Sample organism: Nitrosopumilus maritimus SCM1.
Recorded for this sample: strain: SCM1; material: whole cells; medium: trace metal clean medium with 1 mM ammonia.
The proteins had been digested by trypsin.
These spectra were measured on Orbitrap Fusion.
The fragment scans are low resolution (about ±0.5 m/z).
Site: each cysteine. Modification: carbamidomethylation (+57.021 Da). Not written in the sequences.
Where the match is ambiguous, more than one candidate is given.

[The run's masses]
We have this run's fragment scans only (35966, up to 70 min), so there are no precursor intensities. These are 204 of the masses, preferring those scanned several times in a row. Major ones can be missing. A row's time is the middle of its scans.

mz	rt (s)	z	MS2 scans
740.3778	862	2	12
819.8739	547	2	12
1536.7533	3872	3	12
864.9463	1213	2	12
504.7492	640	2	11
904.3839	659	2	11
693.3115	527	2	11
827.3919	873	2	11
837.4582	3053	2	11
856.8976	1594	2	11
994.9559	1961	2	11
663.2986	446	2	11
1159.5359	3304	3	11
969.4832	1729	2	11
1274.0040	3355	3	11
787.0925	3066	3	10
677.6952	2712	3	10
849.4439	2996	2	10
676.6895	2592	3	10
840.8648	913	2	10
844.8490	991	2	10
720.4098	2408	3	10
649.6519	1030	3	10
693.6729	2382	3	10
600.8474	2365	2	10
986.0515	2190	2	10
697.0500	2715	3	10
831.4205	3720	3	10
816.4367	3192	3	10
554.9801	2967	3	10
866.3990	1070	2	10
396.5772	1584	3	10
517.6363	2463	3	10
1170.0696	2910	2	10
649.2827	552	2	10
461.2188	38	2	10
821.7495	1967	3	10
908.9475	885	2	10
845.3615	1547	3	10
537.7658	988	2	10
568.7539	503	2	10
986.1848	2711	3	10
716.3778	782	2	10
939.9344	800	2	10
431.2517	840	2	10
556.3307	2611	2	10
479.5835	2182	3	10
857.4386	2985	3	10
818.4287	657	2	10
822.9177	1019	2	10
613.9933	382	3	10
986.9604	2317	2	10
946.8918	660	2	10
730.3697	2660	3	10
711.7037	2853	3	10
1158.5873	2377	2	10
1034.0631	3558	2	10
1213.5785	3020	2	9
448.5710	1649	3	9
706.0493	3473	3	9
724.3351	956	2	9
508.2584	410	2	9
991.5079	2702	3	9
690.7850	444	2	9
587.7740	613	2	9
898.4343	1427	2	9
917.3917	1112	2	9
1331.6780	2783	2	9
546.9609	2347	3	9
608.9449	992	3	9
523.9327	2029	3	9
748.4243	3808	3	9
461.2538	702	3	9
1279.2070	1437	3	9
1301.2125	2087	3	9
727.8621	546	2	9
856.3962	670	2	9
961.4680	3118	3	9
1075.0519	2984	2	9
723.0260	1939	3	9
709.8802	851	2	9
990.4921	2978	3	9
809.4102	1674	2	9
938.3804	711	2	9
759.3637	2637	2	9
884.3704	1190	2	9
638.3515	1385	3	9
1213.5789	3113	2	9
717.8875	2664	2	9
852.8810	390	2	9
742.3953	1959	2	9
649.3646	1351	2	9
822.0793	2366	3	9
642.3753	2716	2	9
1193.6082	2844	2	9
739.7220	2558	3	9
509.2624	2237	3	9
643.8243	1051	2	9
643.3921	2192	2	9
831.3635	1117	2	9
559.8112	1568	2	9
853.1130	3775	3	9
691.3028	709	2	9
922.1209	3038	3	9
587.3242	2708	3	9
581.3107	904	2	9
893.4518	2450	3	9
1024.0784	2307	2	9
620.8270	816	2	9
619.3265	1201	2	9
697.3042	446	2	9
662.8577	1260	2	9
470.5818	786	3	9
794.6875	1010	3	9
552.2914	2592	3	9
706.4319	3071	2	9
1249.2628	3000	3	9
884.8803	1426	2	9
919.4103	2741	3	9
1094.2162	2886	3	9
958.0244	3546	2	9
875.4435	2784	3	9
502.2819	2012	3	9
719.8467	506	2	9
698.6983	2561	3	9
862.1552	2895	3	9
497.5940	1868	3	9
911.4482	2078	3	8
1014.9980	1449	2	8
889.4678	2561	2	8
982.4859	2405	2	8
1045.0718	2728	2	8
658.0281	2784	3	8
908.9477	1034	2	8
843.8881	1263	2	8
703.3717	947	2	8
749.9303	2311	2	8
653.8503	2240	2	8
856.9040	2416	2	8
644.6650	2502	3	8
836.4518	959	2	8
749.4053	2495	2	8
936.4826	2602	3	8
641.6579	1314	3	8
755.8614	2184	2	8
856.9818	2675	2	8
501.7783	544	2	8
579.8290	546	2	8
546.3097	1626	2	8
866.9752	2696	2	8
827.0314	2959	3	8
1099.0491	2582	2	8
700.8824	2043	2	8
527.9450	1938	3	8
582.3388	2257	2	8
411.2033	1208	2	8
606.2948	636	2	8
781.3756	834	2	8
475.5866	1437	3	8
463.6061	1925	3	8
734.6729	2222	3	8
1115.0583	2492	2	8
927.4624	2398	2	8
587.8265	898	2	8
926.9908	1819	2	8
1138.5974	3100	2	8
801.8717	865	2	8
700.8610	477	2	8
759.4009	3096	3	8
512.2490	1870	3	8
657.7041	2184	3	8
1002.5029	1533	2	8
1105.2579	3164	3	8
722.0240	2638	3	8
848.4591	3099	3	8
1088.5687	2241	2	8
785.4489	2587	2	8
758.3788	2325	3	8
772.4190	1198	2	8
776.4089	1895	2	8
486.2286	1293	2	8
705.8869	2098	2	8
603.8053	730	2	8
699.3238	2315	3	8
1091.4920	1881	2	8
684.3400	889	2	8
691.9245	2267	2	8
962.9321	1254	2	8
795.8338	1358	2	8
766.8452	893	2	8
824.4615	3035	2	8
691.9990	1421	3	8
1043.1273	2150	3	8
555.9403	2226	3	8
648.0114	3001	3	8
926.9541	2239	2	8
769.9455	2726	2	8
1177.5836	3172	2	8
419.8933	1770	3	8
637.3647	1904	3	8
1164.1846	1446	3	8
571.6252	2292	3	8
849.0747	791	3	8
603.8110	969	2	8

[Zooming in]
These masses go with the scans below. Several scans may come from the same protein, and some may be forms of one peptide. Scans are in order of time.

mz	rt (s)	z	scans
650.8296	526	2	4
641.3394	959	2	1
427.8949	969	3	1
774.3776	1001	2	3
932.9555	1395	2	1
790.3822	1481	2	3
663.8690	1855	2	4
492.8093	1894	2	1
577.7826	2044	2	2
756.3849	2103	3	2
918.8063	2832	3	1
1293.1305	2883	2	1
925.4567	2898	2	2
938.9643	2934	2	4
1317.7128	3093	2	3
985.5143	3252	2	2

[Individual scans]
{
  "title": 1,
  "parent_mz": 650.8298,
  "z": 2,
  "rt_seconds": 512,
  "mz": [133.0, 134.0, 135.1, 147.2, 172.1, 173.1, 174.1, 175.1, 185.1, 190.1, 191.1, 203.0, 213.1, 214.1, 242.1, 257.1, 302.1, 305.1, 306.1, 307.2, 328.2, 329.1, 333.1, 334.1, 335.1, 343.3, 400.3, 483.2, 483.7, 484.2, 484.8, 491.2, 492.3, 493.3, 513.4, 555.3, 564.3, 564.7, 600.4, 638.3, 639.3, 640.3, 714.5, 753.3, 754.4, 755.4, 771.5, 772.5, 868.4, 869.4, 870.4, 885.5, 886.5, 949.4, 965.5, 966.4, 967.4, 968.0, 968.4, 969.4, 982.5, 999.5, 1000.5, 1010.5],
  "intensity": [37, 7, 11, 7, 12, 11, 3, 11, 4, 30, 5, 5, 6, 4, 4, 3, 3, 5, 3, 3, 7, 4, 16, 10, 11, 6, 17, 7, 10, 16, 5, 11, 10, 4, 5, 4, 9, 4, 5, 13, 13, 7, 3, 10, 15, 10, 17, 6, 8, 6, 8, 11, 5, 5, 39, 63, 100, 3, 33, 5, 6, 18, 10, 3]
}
Fragment assignments: 147.2 is y1 +K, 343.3 is y3 +PV, 400.3 is y4 +G, 513.4 is y5 +L, 600.4 is y6 +S, 714.5 is y7 +N, 771.5 is y8 +G, 885.5 is y9 +N, 999.5 is y10 +N, 203.0 is b2 +SD, 302.1 is b3 +V, 754.4 is y8-NH3, 868.4 is y9-NH3, 982.5 is y10-NH3, 185.1 is b2-H2O, 175.1 is a2, 755.4 is y8-NH3 isotope, 772.5 is y8 isotope, 886.5 is y9 isotope, 1000.5 is y10 isotope
Proposed sequence: SDVNNGNSLGPVK
Certainty: confident

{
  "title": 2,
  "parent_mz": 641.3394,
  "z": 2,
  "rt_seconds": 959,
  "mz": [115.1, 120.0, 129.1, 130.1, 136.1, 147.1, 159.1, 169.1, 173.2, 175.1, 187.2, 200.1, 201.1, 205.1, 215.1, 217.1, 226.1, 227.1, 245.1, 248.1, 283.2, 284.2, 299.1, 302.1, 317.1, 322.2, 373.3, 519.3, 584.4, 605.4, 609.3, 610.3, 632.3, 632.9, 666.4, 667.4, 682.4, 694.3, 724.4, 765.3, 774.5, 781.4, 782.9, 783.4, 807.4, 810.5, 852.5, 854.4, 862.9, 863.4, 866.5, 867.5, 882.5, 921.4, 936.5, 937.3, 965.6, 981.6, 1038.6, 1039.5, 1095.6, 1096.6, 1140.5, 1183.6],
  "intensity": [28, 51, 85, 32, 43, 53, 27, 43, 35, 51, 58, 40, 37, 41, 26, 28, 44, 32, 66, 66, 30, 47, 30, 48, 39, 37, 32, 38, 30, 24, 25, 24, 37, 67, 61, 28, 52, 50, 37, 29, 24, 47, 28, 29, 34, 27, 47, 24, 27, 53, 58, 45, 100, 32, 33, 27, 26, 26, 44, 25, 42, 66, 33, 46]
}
Fragment assignments: 147.1 is y1 +K, 248.1 is y2 +T, 609.3 is y5 +TFI, 724.4 is y6 +D, 852.5 is y7 +K, 965.6 is y8 +L, 317.1 is b3 +DSN, 774.5 is b7, 921.4 is b8 +F, 129.1 is y1-H2O, 299.1 is b3-H2O, 175.1 is a2, 632.3 is parent-H2O^2+, 120.0 is Imm-F
Proposed sequence: DSNLKDTFITK
Certainty: confident

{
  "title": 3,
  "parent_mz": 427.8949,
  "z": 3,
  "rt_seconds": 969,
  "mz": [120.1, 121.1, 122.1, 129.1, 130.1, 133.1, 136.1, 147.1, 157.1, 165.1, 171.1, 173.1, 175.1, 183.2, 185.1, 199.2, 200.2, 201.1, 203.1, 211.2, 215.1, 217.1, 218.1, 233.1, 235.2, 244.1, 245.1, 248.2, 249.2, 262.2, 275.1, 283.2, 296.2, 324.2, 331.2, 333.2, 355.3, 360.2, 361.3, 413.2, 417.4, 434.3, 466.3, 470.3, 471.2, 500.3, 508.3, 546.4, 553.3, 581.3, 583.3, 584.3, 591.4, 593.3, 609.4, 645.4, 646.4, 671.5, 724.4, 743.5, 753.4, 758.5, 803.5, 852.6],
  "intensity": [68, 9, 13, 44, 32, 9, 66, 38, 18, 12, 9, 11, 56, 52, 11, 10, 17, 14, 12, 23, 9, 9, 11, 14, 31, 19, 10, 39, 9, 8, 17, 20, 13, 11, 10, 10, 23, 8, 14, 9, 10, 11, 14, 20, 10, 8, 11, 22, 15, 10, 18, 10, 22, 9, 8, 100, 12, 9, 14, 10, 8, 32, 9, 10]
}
Same neutral mass as scan 2, at another charge and at about the same time. Recurring here: scan 2's y1, y2, y5, y6 and y7.
Fragment assignments: 147.1 is y1 +K, 248.2 is y2 +T, 361.3 is y3 +I, 508.3 is y4 +F, 609.4 is y5 +T, 724.4 is y6 +D, 852.6 is y7 +K, 203.1 is b2 +DS, 129.1 is y1-H2O, 185.1 is b2-H2O, 413.2 is b4-NH3, 175.1 is a2, 120.1 is Imm-F
Proposed sequence: DSNLKDTFITK
Certainty: confident

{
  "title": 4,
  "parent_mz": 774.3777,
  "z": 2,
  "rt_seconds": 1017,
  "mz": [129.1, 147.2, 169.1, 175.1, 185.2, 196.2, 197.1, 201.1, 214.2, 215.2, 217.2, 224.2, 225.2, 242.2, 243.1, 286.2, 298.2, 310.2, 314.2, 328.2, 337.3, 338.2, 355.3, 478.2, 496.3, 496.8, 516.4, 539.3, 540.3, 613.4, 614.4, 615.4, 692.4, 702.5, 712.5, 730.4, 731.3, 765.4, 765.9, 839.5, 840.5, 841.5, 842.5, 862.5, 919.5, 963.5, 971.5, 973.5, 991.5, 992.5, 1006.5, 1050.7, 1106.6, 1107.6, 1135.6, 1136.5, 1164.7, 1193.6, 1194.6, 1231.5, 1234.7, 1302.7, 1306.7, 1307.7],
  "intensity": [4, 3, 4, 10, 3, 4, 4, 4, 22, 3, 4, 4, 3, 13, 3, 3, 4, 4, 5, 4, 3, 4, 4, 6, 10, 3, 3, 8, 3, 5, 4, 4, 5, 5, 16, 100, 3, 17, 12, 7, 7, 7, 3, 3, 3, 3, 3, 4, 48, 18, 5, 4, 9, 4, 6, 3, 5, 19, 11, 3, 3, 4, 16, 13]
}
Fragment assignments: 147.2 is y1 +K, 478.2 is y4 +DSE, 692.4 is y6 +TI, 991.5 is y9 +PSD, 496.3 is y9^2+, 1106.6 is y10 +D, 1193.6 is y11 +S, 1306.7 is y12 +I, 242.2 is b2 +QI, 355.3 is b3 +I, 129.1 is y1-H2O, 973.5 is y9-H2O, 224.2 is b2-H2O, 337.3 is b3-H2O, 338.2 is b3-NH3, 539.3 is b5-H2O, 839.5 is b8-NH3, 214.2 is a2, 765.4 is parent-H2O^2+, 992.5 is y9 isotope, 1107.6 is y10 isotope, 1194.6 is y11 isotope, 1307.7 is y12 isotope
Proposed sequence: QIISDPSDTIDSEK
Certainty: confident

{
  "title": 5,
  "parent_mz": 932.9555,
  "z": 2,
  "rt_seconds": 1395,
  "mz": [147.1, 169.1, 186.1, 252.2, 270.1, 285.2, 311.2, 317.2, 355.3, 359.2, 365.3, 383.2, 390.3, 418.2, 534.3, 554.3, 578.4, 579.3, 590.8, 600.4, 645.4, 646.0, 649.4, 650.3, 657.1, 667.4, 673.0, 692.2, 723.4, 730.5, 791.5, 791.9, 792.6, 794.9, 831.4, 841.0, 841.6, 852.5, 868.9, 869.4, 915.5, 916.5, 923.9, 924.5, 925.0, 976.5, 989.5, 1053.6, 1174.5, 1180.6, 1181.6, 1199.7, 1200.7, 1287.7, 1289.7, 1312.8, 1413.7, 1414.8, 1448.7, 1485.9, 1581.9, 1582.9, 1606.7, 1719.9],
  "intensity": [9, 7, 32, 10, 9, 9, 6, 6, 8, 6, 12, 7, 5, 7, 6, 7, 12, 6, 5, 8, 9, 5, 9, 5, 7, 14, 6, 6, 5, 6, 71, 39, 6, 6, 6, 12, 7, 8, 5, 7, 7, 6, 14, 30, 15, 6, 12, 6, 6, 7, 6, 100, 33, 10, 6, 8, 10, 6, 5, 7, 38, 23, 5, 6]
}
Fragment assignments: 147.1 is y1 +K, 317.2 is y3 +GI, 418.2 is y4 +T, 578.4 is y5 +C, 831.4 is b7, 1174.5 is b10 +LET, 1287.7 is b11 +I, 923.9 is parent-H2O^2+, 579.3 is y5 isotope
Proposed sequence: EREASEELETICTGIK
Certainty: probable

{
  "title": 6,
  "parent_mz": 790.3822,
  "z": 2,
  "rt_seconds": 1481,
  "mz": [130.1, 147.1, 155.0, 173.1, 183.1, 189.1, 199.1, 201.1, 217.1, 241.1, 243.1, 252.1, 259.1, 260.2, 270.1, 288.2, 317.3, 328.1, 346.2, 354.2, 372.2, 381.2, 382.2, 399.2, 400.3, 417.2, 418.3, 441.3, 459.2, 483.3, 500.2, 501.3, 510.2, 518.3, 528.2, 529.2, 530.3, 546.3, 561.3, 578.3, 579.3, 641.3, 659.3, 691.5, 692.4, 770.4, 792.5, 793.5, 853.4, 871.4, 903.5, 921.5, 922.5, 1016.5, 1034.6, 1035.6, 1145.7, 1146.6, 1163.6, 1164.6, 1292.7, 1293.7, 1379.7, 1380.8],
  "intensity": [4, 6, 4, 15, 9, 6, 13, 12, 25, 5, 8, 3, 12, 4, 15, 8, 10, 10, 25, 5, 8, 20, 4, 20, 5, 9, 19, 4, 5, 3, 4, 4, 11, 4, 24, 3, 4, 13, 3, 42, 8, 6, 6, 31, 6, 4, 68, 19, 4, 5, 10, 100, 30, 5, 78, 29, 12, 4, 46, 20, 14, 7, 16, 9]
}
Against scan 5, the neutral mass is about 285.15 Da lighter. The peaks in common include that scan's y1, y3, y4 and y5. Moved by the same mass: scan 5's b7 to 546.3 (b5 here).
Fragment assignments: 147.1 is y1 +K, 317.3 is y3 +GI, 418.3 is y4 +T, 578.3 is y5 +C, 691.5 is y6 +I, 792.5 is y7 +T, 921.5 is y8 +E, 1034.6 is y9 +L, 1163.6 is y10 +E, 1292.7 is y11 +E, 1379.7 is y12 +S, 201.1 is b2 +EA, 288.2 is b3 +S, 417.2 is b4 +E, 546.3 is b5 +E, 659.3 is b6 +L, 130.1 is y1-NH3, 561.3 is y5-NH3, 903.5 is y8-H2O, 1016.5 is y9-H2O, 1145.7 is y10-H2O, 183.1 is b2-H2O, 270.1 is b3-H2O, 399.2 is b4-H2O, 528.2 is b5-H2O, 641.3 is b6-H2O, 770.4 is b7-H2O, 871.4 is b8-H2O, 173.1 is a2, 518.3 is a5, 579.3 is y5 isotope, 692.4 is y6 isotope, 793.5 is y7 isotope, 922.5 is y8 isotope, 1035.6 is y9 isotope, 1164.6 is y10 isotope, 1293.7 is y11 isotope, 1380.8 is y12 isotope
Proposed sequence: EASEELETICTGIK
Certainty: confident

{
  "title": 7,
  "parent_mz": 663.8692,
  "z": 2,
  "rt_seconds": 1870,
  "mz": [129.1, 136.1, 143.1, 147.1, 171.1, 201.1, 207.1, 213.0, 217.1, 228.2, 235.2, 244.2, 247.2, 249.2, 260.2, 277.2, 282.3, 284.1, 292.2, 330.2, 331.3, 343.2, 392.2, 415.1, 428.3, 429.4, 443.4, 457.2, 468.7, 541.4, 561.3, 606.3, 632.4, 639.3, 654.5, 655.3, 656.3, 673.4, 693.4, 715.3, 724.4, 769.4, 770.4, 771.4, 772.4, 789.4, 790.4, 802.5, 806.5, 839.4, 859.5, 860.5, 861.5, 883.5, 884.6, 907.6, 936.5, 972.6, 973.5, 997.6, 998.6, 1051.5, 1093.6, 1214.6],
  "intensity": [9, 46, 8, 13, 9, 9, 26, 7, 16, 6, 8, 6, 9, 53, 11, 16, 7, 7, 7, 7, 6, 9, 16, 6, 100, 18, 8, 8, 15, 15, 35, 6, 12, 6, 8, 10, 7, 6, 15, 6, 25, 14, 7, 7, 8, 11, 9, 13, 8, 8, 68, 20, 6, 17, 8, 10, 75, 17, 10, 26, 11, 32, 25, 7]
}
Fragment assignments: 147.1 is y1 +K, 260.2 is y2 +L, 331.3 is y3 +A, 428.3 is y4 +P, 541.4 is y5 +I, 654.5 is y6 +L, 769.4 is y7 +D, 883.5 is y8 +N, 997.6 is y9 +N, 217.1 is b2 +TD, 330.2 is b3 +I, 673.4 is b6 +NND, 129.1 is y1-H2O, 1093.6 is y10-NH3, 429.4 is y4 isotope, 770.4 is y7 isotope, 884.6 is y8 isotope, 998.6 is y9 isotope
Proposed sequence: TDINNDLIPALK
Certainty: confident

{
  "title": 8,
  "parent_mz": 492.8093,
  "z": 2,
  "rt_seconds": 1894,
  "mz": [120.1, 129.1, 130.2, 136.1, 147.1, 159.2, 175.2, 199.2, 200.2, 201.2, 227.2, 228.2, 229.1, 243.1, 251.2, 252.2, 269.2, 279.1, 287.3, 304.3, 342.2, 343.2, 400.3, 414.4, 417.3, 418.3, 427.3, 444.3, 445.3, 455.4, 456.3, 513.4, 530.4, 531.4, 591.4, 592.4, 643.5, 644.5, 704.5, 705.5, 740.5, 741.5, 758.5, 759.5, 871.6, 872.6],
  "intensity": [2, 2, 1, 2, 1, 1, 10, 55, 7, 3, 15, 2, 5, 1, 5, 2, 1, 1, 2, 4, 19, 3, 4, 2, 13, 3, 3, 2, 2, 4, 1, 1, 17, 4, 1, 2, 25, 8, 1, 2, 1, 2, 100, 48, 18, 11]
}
Fragment assignments: 175.2 is y1 +R, 304.3 is y2 +E, 417.3 is y3 +I, 530.4 is y4 +I, 643.5 is y5 +L, 758.5 is y6 +D, 871.6 is y7 +I, 227.2 is b2 +II, 342.2 is b3 +D, 455.4 is b4 +L, 400.3 is y3-NH3, 199.2 is a2, 418.3 is y3 isotope, 456.3 is b4 isotope, 531.4 is y4 isotope, 644.5 is y5 isotope, 759.5 is y6 isotope, 872.6 is y7 isotope
Proposed sequence: IIDLIIER
Certainty: confident

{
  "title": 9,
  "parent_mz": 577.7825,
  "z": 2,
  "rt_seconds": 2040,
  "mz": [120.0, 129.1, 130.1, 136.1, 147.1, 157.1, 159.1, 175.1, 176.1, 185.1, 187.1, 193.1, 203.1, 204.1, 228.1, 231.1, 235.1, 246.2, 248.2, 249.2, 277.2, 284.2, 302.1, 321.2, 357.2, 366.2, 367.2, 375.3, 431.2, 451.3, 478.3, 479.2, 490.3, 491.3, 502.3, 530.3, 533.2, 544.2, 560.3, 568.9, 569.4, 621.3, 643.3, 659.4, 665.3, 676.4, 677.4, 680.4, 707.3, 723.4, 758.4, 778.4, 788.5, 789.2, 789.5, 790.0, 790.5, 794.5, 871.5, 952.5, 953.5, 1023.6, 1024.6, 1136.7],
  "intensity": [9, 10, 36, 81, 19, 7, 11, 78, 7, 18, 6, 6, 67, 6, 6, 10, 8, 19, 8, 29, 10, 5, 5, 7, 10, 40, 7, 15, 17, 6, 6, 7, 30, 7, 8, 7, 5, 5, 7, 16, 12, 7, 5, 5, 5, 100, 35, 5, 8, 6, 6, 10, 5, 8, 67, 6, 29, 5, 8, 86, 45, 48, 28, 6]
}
Fragment assignments: 147.1 is y1 +K, 246.2 is y2 +V, 375.3 is y3 +E, 490.3 is y4 +D, 676.4 is y5 +W, 789.5 is y6 +L, 952.5 is y7 +Y, 1023.6 is y8 +A, 203.1 is b2 +MA, 366.2 is b3 +Y, 479.2 is b4 +L, 665.3 is b5 +W, 129.1 is y1-H2O, 228.1 is y2-H2O, 357.2 is y3-H2O, 659.4 is y5-NH3, 185.1 is b2-H2O, 175.1 is a2, 451.3 is a4, 568.9 is parent-H2O^2+, 136.1 is Imm-Y, 159.1 is Imm-W, 367.2 is b3 isotope, 491.3 is y4 isotope, 677.4 is y5 isotope, 953.5 is y7 isotope, 1024.6 is y8 isotope
Proposed sequence: MAYLWDEVK
Certainty: confident

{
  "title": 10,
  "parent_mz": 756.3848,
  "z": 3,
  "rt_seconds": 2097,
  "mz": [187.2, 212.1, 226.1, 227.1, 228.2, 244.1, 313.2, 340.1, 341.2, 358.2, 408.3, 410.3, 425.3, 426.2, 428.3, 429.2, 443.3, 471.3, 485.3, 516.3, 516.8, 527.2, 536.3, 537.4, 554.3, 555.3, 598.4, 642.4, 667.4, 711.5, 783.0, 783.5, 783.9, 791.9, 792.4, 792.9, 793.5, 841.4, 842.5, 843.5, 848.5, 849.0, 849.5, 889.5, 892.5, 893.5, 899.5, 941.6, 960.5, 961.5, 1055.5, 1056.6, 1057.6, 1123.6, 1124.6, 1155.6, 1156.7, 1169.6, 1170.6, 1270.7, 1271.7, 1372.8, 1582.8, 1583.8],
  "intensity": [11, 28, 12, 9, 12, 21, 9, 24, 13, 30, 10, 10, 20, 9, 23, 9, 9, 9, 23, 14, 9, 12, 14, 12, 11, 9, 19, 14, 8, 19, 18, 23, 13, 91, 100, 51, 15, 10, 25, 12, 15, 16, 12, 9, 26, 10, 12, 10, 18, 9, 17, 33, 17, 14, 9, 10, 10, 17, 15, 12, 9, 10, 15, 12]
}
Fragment assignments: 428.3 is y4, 485.3 is y5 +G, 598.4 is y6 +I, 711.5 is y7 +I, 842.5 is y8 +M, 941.6 is y9 +V, 1056.6 is y10 +D, 1155.6 is y11 +V, 1270.7 is y12 +D, 1582.8 is y15 +PNT, 791.9 is y15^2+, 848.5 is y16^2+ +L, 244.1 is b2 +EN, 358.2 is b3 +N, 471.3 is b4 +I, 410.3 is y4-H2O, 783.0 is y15-H2O^2+, 226.1 is b2-H2O, 340.1 is b3-H2O, 554.3 is b5-H2O, 667.4 is b6-H2O, 443.3 is a4, 429.2 is y4 isotope, 843.5 is y8 isotope, 1057.6 is y10 isotope, 1271.7 is y12 isotope, 1583.8 is y15 isotope
Proposed sequence: ENNITLPNTDVDVMIIGHGSK
Certainty: confident

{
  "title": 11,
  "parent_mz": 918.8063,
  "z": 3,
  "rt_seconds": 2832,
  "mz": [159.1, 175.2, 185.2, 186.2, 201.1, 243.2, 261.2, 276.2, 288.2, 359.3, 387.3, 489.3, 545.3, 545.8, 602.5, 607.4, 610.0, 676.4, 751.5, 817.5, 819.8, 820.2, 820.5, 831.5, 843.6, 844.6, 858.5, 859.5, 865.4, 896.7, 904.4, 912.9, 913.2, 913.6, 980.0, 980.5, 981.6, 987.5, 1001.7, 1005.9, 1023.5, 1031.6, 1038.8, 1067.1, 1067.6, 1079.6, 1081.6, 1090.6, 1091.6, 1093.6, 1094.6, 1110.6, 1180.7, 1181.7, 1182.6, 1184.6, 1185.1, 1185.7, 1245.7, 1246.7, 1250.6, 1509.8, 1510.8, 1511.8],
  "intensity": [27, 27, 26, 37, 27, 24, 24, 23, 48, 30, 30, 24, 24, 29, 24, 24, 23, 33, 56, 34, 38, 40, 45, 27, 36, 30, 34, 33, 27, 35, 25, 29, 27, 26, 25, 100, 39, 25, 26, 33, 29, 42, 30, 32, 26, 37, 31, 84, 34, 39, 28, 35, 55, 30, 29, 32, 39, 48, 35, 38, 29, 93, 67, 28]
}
Fragment assignments: 159.1 is y3^2+ +GLK, 489.3 is y5 +TA, 817.5 is y8 +DNV, 980.5 is y9 +Y, 1093.6 is y10 +I, 1180.7 is y11 +S, 1509.8 is y14 +PTM, 288.2 is b3 +VGM, 387.3 is b4 +V, 1001.7 is b9, 1245.7 is b11 +PF, 831.5 is b15^2+, 243.2 is y2-NH3, 1081.6 is b10-NH3, 912.9 is parent-H2O^3+, 981.6 is y9 isotope, 1094.6 is y10 isotope, 1181.7 is y11 isotope, 1510.8 is y14 isotope
Proposed sequence: VGMVFQKPNPFPTMSIYDNVTAGLK
Certainty: probable

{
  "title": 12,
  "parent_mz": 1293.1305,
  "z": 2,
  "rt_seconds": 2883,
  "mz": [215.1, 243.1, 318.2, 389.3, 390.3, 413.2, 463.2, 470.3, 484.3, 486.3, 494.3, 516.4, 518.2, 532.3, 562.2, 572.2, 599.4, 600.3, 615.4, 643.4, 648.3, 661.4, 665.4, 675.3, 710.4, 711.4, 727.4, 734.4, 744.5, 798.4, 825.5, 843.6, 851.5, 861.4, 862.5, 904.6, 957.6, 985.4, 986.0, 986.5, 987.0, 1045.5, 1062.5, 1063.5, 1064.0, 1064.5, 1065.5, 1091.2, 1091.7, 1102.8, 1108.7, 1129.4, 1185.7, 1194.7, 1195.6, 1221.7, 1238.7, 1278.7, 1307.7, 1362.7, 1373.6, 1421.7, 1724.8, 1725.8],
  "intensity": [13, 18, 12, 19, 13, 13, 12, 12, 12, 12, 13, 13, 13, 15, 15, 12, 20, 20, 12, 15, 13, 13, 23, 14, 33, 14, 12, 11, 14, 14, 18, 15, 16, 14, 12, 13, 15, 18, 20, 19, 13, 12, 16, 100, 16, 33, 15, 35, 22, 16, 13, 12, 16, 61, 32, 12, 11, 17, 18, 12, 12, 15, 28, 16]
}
Fragment assignments: 318.2 is y3 +NGK, 389.3 is y4 +A, 518.2 is y5 +E, 665.4 is y6 +F, 851.5 is y8 +SV, 1063.5 is y10 +PD, 1194.7 is y11 +M, 1307.7 is y12 +I, 1421.7 is y13 +N, 1724.8 is y16 +DST, 243.1 is b2 +EL, 413.2 is b4 +LG, 661.4 is b6 +TF, 861.4 is b8 +TV, 1278.7 is b12, 648.3 is y6-NH3, 643.4 is b6-H2O, 744.5 is b7-H2O, 843.6 is b8-H2O, 215.1 is a2, 486.3 is a5, 734.4 is a7, 1045.5 is y10-H2O or b10-H2O, 1195.6 is y11 isotope, 1725.8 is y16 isotope
Proposed sequence: ELLGTFTVDSTNIMPDSVFEANGK
Certainty: confident

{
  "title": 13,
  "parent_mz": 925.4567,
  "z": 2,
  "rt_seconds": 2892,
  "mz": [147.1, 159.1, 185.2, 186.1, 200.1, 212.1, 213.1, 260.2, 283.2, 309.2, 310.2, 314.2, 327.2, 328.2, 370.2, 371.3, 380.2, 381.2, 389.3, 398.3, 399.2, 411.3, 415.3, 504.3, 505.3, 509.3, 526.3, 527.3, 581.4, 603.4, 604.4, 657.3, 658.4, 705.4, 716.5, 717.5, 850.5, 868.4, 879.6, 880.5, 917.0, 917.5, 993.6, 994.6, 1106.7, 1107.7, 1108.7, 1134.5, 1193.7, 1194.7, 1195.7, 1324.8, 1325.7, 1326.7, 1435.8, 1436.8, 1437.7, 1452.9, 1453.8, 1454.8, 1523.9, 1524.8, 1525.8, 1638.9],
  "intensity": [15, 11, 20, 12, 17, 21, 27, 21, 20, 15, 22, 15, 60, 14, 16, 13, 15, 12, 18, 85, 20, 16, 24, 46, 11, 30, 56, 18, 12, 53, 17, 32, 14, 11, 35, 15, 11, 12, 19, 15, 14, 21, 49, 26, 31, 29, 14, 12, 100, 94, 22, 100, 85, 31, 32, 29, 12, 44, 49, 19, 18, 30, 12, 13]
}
Fragment assignments: 147.1 is y1 +K, 260.2 is y2 +L, 389.3 is y3 +E, 504.3 is y4 +D, 603.4 is y5 +V, 716.5 is y6 +I, 879.6 is y7 +Y, 993.6 is y8 +N, 1106.7 is y9 +L, 1193.7 is y10 +S, 1324.8 is y11 +M, 1452.9 is y12 +Q, 1523.9 is y13 +A, 213.1 is b2 +DP, 327.2 is b3 +N, 398.3 is b4 +A, 526.3 is b5 +Q, 657.3 is b6 +M, 1134.5 is b10, 1435.8 is y12-NH3, 309.2 is b3-H2O, 310.2 is b3-NH3, 380.2 is b4-H2O, 509.3 is b5-NH3, 185.2 is a2, 370.2 is a4, 399.2 is b4 isotope, 505.3 is y4 isotope, 527.3 is b5 isotope, 604.4 is y5 isotope, 658.4 is b6 isotope, 717.5 is y6 isotope, 994.6 is y8 isotope, 1194.7 is y10 isotope, 1325.7 is y11 isotope, 1436.8 is y12-NH3 isotope, 1453.8 is y12 isotope
Proposed sequence: DPNAQMSLNYIVDELK
Certainty: confident

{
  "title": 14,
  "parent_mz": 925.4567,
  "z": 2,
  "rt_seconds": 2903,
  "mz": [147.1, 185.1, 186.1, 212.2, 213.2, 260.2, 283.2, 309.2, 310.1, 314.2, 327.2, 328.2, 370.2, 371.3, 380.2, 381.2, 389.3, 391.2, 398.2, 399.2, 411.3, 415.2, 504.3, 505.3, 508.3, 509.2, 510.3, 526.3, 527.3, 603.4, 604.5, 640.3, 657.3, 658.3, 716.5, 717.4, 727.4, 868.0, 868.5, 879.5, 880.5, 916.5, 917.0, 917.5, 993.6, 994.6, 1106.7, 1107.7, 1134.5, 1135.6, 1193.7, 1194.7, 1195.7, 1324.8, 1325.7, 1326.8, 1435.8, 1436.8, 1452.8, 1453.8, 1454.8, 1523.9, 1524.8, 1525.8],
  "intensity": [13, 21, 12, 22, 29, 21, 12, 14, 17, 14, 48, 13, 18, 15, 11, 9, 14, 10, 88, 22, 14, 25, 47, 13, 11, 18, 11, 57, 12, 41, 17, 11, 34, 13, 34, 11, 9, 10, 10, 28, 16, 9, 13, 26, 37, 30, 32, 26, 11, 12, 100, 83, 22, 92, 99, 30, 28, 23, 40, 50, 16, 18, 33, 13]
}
Same precursor as scan 13 and at about the same time. Recurring here: that scan's y6, y7, y8, y9, y10, y11, y12 and y13.
Fragment assignments: 147.1 is y1 +K, 260.2 is y2 +L, 389.3 is y3 +E, 504.3 is y4 +D, 603.4 is y5 +V, 716.5 is y6 +I, 879.5 is y7 +Y, 993.6 is y8 +N, 1106.7 is y9 +L, 1193.7 is y10 +S, 1324.8 is y11 +M, 1452.8 is y12 +Q, 1523.9 is y13 +A, 868.0 is y15^2+ +PN, 213.2 is b2 +DP, 327.2 is b3 +N, 398.2 is b4 +A, 526.3 is b5 +Q, 657.3 is b6 +M, 1134.5 is b10, 1435.8 is y12-NH3, 309.2 is b3-H2O, 310.1 is b3-NH3, 380.2 is b4-H2O, 508.3 is b5-H2O, 509.2 is b5-NH3, 640.3 is b6-NH3, 727.4 is b7-NH3, 185.1 is a2, 370.2 is a4, 916.5 is parent-H2O^2+, 399.2 is b4 isotope, 505.3 is y4 isotope, 527.3 is b5 isotope, 604.5 is y5 isotope, 658.3 is b6 isotope, 717.4 is y6 isotope, 880.5 is y7 isotope, 1107.7 is y9 isotope, 1194.7 is y10 isotope, 1436.8 is y12-NH3 isotope
Proposed sequence: DPNAQMSLNYIVDELK
Certainty: confident

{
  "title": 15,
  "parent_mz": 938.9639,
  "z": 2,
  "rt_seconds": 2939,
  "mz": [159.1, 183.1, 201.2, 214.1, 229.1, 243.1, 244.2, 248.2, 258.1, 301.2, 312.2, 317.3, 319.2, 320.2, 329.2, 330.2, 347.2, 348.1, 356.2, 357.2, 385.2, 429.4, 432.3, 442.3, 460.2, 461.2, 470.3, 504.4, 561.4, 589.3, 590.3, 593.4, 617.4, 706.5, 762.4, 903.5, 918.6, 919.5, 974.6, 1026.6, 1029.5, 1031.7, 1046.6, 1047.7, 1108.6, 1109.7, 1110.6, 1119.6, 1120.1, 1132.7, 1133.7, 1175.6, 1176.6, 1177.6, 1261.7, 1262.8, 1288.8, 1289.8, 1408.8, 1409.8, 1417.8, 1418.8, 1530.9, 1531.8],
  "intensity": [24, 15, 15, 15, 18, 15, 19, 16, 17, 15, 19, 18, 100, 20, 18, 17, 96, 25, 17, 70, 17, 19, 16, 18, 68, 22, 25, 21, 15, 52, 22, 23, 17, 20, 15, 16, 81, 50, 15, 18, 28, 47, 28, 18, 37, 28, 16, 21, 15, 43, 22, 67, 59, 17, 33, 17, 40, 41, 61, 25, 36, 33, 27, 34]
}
Fragment assignments: 317.3 is y3 +GIK, 593.4 is y5 +FE, 706.5 is y6 +I, 918.6 is y8 +PD, 1046.6 is y9 +Q, 1175.6 is y10 +E, 1288.8 is y11 +I, 1417.8 is y12 +E, 1530.9 is y13 +L, 347.2 is b2 +CW, 460.2 is b3 +L, 589.3 is b4 +E, 243.1 is y2-NH3, 429.4 is y4-NH3, 1029.5 is y9-NH3, 329.2 is b2-H2O, 442.3 is b3-H2O, 319.2 is a2, 432.3 is a3, 561.4 is a4, 159.1 is Imm-W, 461.2 is b3 isotope, 590.3 is b4 isotope, 919.5 is y8 isotope, 1047.7 is y9 isotope, 1176.6 is y10 isotope, 1418.8 is y12 isotope
Proposed sequence: CWLEIEQPDIFEGIK
Certainty: confident

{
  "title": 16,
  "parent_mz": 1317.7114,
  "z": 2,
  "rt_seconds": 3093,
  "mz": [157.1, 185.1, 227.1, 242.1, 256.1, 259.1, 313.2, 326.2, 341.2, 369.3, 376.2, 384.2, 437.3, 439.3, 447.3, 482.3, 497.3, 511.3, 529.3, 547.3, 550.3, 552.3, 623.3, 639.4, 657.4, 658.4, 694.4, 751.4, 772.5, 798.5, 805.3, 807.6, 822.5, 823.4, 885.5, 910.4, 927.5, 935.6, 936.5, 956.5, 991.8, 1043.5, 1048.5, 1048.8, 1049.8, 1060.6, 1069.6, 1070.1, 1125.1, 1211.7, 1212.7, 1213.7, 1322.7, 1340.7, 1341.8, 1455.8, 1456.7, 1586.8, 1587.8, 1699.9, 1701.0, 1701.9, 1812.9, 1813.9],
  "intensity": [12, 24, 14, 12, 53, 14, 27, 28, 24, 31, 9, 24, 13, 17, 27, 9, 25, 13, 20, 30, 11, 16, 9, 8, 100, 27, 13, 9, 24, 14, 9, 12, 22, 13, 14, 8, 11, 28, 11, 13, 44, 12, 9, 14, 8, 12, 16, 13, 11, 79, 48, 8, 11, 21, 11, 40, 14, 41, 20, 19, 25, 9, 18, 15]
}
Fragment assignments: 376.2 is y3 +TQK, 447.3 is y4 +A, 657.4 is y6 +PI, 772.5 is y7 +D, 885.5 is y8 +L, 1043.5 is y10 +SA, 1211.7 is y12 +PA, 1340.7 is y13 +E, 1455.8 is y14 +D, 1586.8 is y15 +M, 1699.9 is y16 +L, 1812.9 is y17 +L, 1069.6 is y20^2+ +PEV, 185.1 is b2 +AL, 256.1 is b3 +A, 369.3 is b4 +I, 497.3 is b5 +Q, 822.5 is b8 +PEV, 935.6 is b9 +L, 1048.8 is b10 +L, 639.4 is y6-H2O, 1322.7 is y13-H2O, 1060.6 is y20-H2O^2+, 157.1 is a2, 341.2 is a4, 956.5 is y9 or y18^2+, 658.4 is y6 isotope, 823.4 is b8 isotope, 936.5 is b9 isotope, 1049.8 is b10 isotope, 1212.7 is y12 isotope, 1341.8 is y13 isotope, 1456.7 is y14 isotope, 1587.8 is y15 isotope, 1813.9 is y17 isotope
Proposed sequence: ALAIQPEVLLMDEPASALDPIATQK
Certainty: confident

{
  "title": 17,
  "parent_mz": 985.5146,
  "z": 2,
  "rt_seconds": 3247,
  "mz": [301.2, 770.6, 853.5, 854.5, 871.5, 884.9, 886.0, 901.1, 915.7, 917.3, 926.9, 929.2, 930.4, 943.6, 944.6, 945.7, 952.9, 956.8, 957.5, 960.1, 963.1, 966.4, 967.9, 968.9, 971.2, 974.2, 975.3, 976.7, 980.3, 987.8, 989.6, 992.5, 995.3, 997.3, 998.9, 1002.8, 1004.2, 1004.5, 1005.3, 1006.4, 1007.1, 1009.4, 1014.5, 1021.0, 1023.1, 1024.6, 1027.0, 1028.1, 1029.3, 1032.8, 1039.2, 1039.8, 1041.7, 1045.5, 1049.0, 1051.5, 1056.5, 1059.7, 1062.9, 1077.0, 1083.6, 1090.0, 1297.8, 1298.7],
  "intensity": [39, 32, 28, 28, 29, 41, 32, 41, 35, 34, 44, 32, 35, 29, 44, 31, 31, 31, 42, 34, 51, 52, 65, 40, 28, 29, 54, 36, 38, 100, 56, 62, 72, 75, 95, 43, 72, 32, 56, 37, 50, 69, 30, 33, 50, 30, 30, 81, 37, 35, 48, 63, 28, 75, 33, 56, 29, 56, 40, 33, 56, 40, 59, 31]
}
Fragment assignments: 301.2 is y3 +PGK, 1297.8 is y11, 854.5 is y15-H2O^2+, 1083.6 is y9 or b10, 976.7 is parent-H2O^2+, 1298.7 is y11 isotope
Proposed sequence: EDIDSLTIVPYFLYPGK
Certainty: possible

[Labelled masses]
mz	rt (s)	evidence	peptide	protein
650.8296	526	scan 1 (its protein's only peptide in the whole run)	SDVNNGNSLGPVK	Uncharacterized protein (A9A1B8) (rests on one peptide)
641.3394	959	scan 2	DSNLKDTFITK	Cobalamin (Vitamin B12) biosynthesis CbiX protein (A9A120)
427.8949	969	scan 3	DSNLKDTFITK	Cobalamin (Vitamin B12) biosynthesis CbiX protein (A9A120)
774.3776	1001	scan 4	QIISDPSDTIDSEK	Phosphate ABC transporter, ATPase subunit (A9A193)
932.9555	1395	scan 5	EREASEELETICTGIK	Cobalamin (Vitamin B12) biosynthesis CbiX protein (A9A120)
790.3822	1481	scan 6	EASEELETICTGIK	Cobalamin (Vitamin B12) biosynthesis CbiX protein (A9A120)
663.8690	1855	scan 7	TDINNDLIPALK	Cobalamin (Vitamin B12) biosynthesis CbiX protein (A9A120)
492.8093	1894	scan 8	IIDLIIER	Cobalamin (Vitamin B12) biosynthesis CbiX protein (A9A120)
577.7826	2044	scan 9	MAYLWDEVK	Phosphate ABC transporter, ATPase subunit (A9A193)
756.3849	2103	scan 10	ENNITLPNTDVDVMIIGHGSK	Cobalamin (Vitamin B12) biosynthesis CbiX protein (A9A120)
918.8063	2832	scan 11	VGMVFQKPNPFPTMSIYDNVTAGLK	Phosphate ABC transporter, ATPase subunit (A9A193)
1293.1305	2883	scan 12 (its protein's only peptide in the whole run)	ELLGTFTVDSTNIMPDSVFEANGK	Uncharacterized protein (A9A2P1) (rests on one peptide)
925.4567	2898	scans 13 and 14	DPNAQMSLNYIVDELK	Cobalamin (Vitamin B12) biosynthesis CbiX protein (A9A120)
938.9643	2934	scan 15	CWLEIEQPDIFEGIK	Cobalamin (Vitamin B12) biosynthesis CbiX protein (A9A120)
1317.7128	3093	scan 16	ALAIQPEVLLMDEPASALDPIATQK	Phosphate ABC transporter, ATPase subunit (A9A193)
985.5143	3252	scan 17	EDIDSLTIVPYFLYPGK (uncertain)	Cobalamin (Vitamin B12) biosynthesis CbiX protein (A9A120), if the peptide is right

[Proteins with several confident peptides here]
- Scans 2, 3, 5, 6, 7, 8, 10, 13, 14 and 15: 8 peptides of Cobalamin (Vitamin B12) biosynthesis CbiX protein (Nmar_0081, A9A120). These scans cover residues 14-29, 121-157, 166-180, 205-227 and 235-242 of its 250 residues. Scan 17 may belong here too.
- Scans 4, 9, 11 and 16: 4 peptides of Phosphate ABC transporter, ATPase subunit (Nmar_0483, A9A193). These scans cover residues 14-27, 112-136, 156-164 and 187-211 of its 277 residues.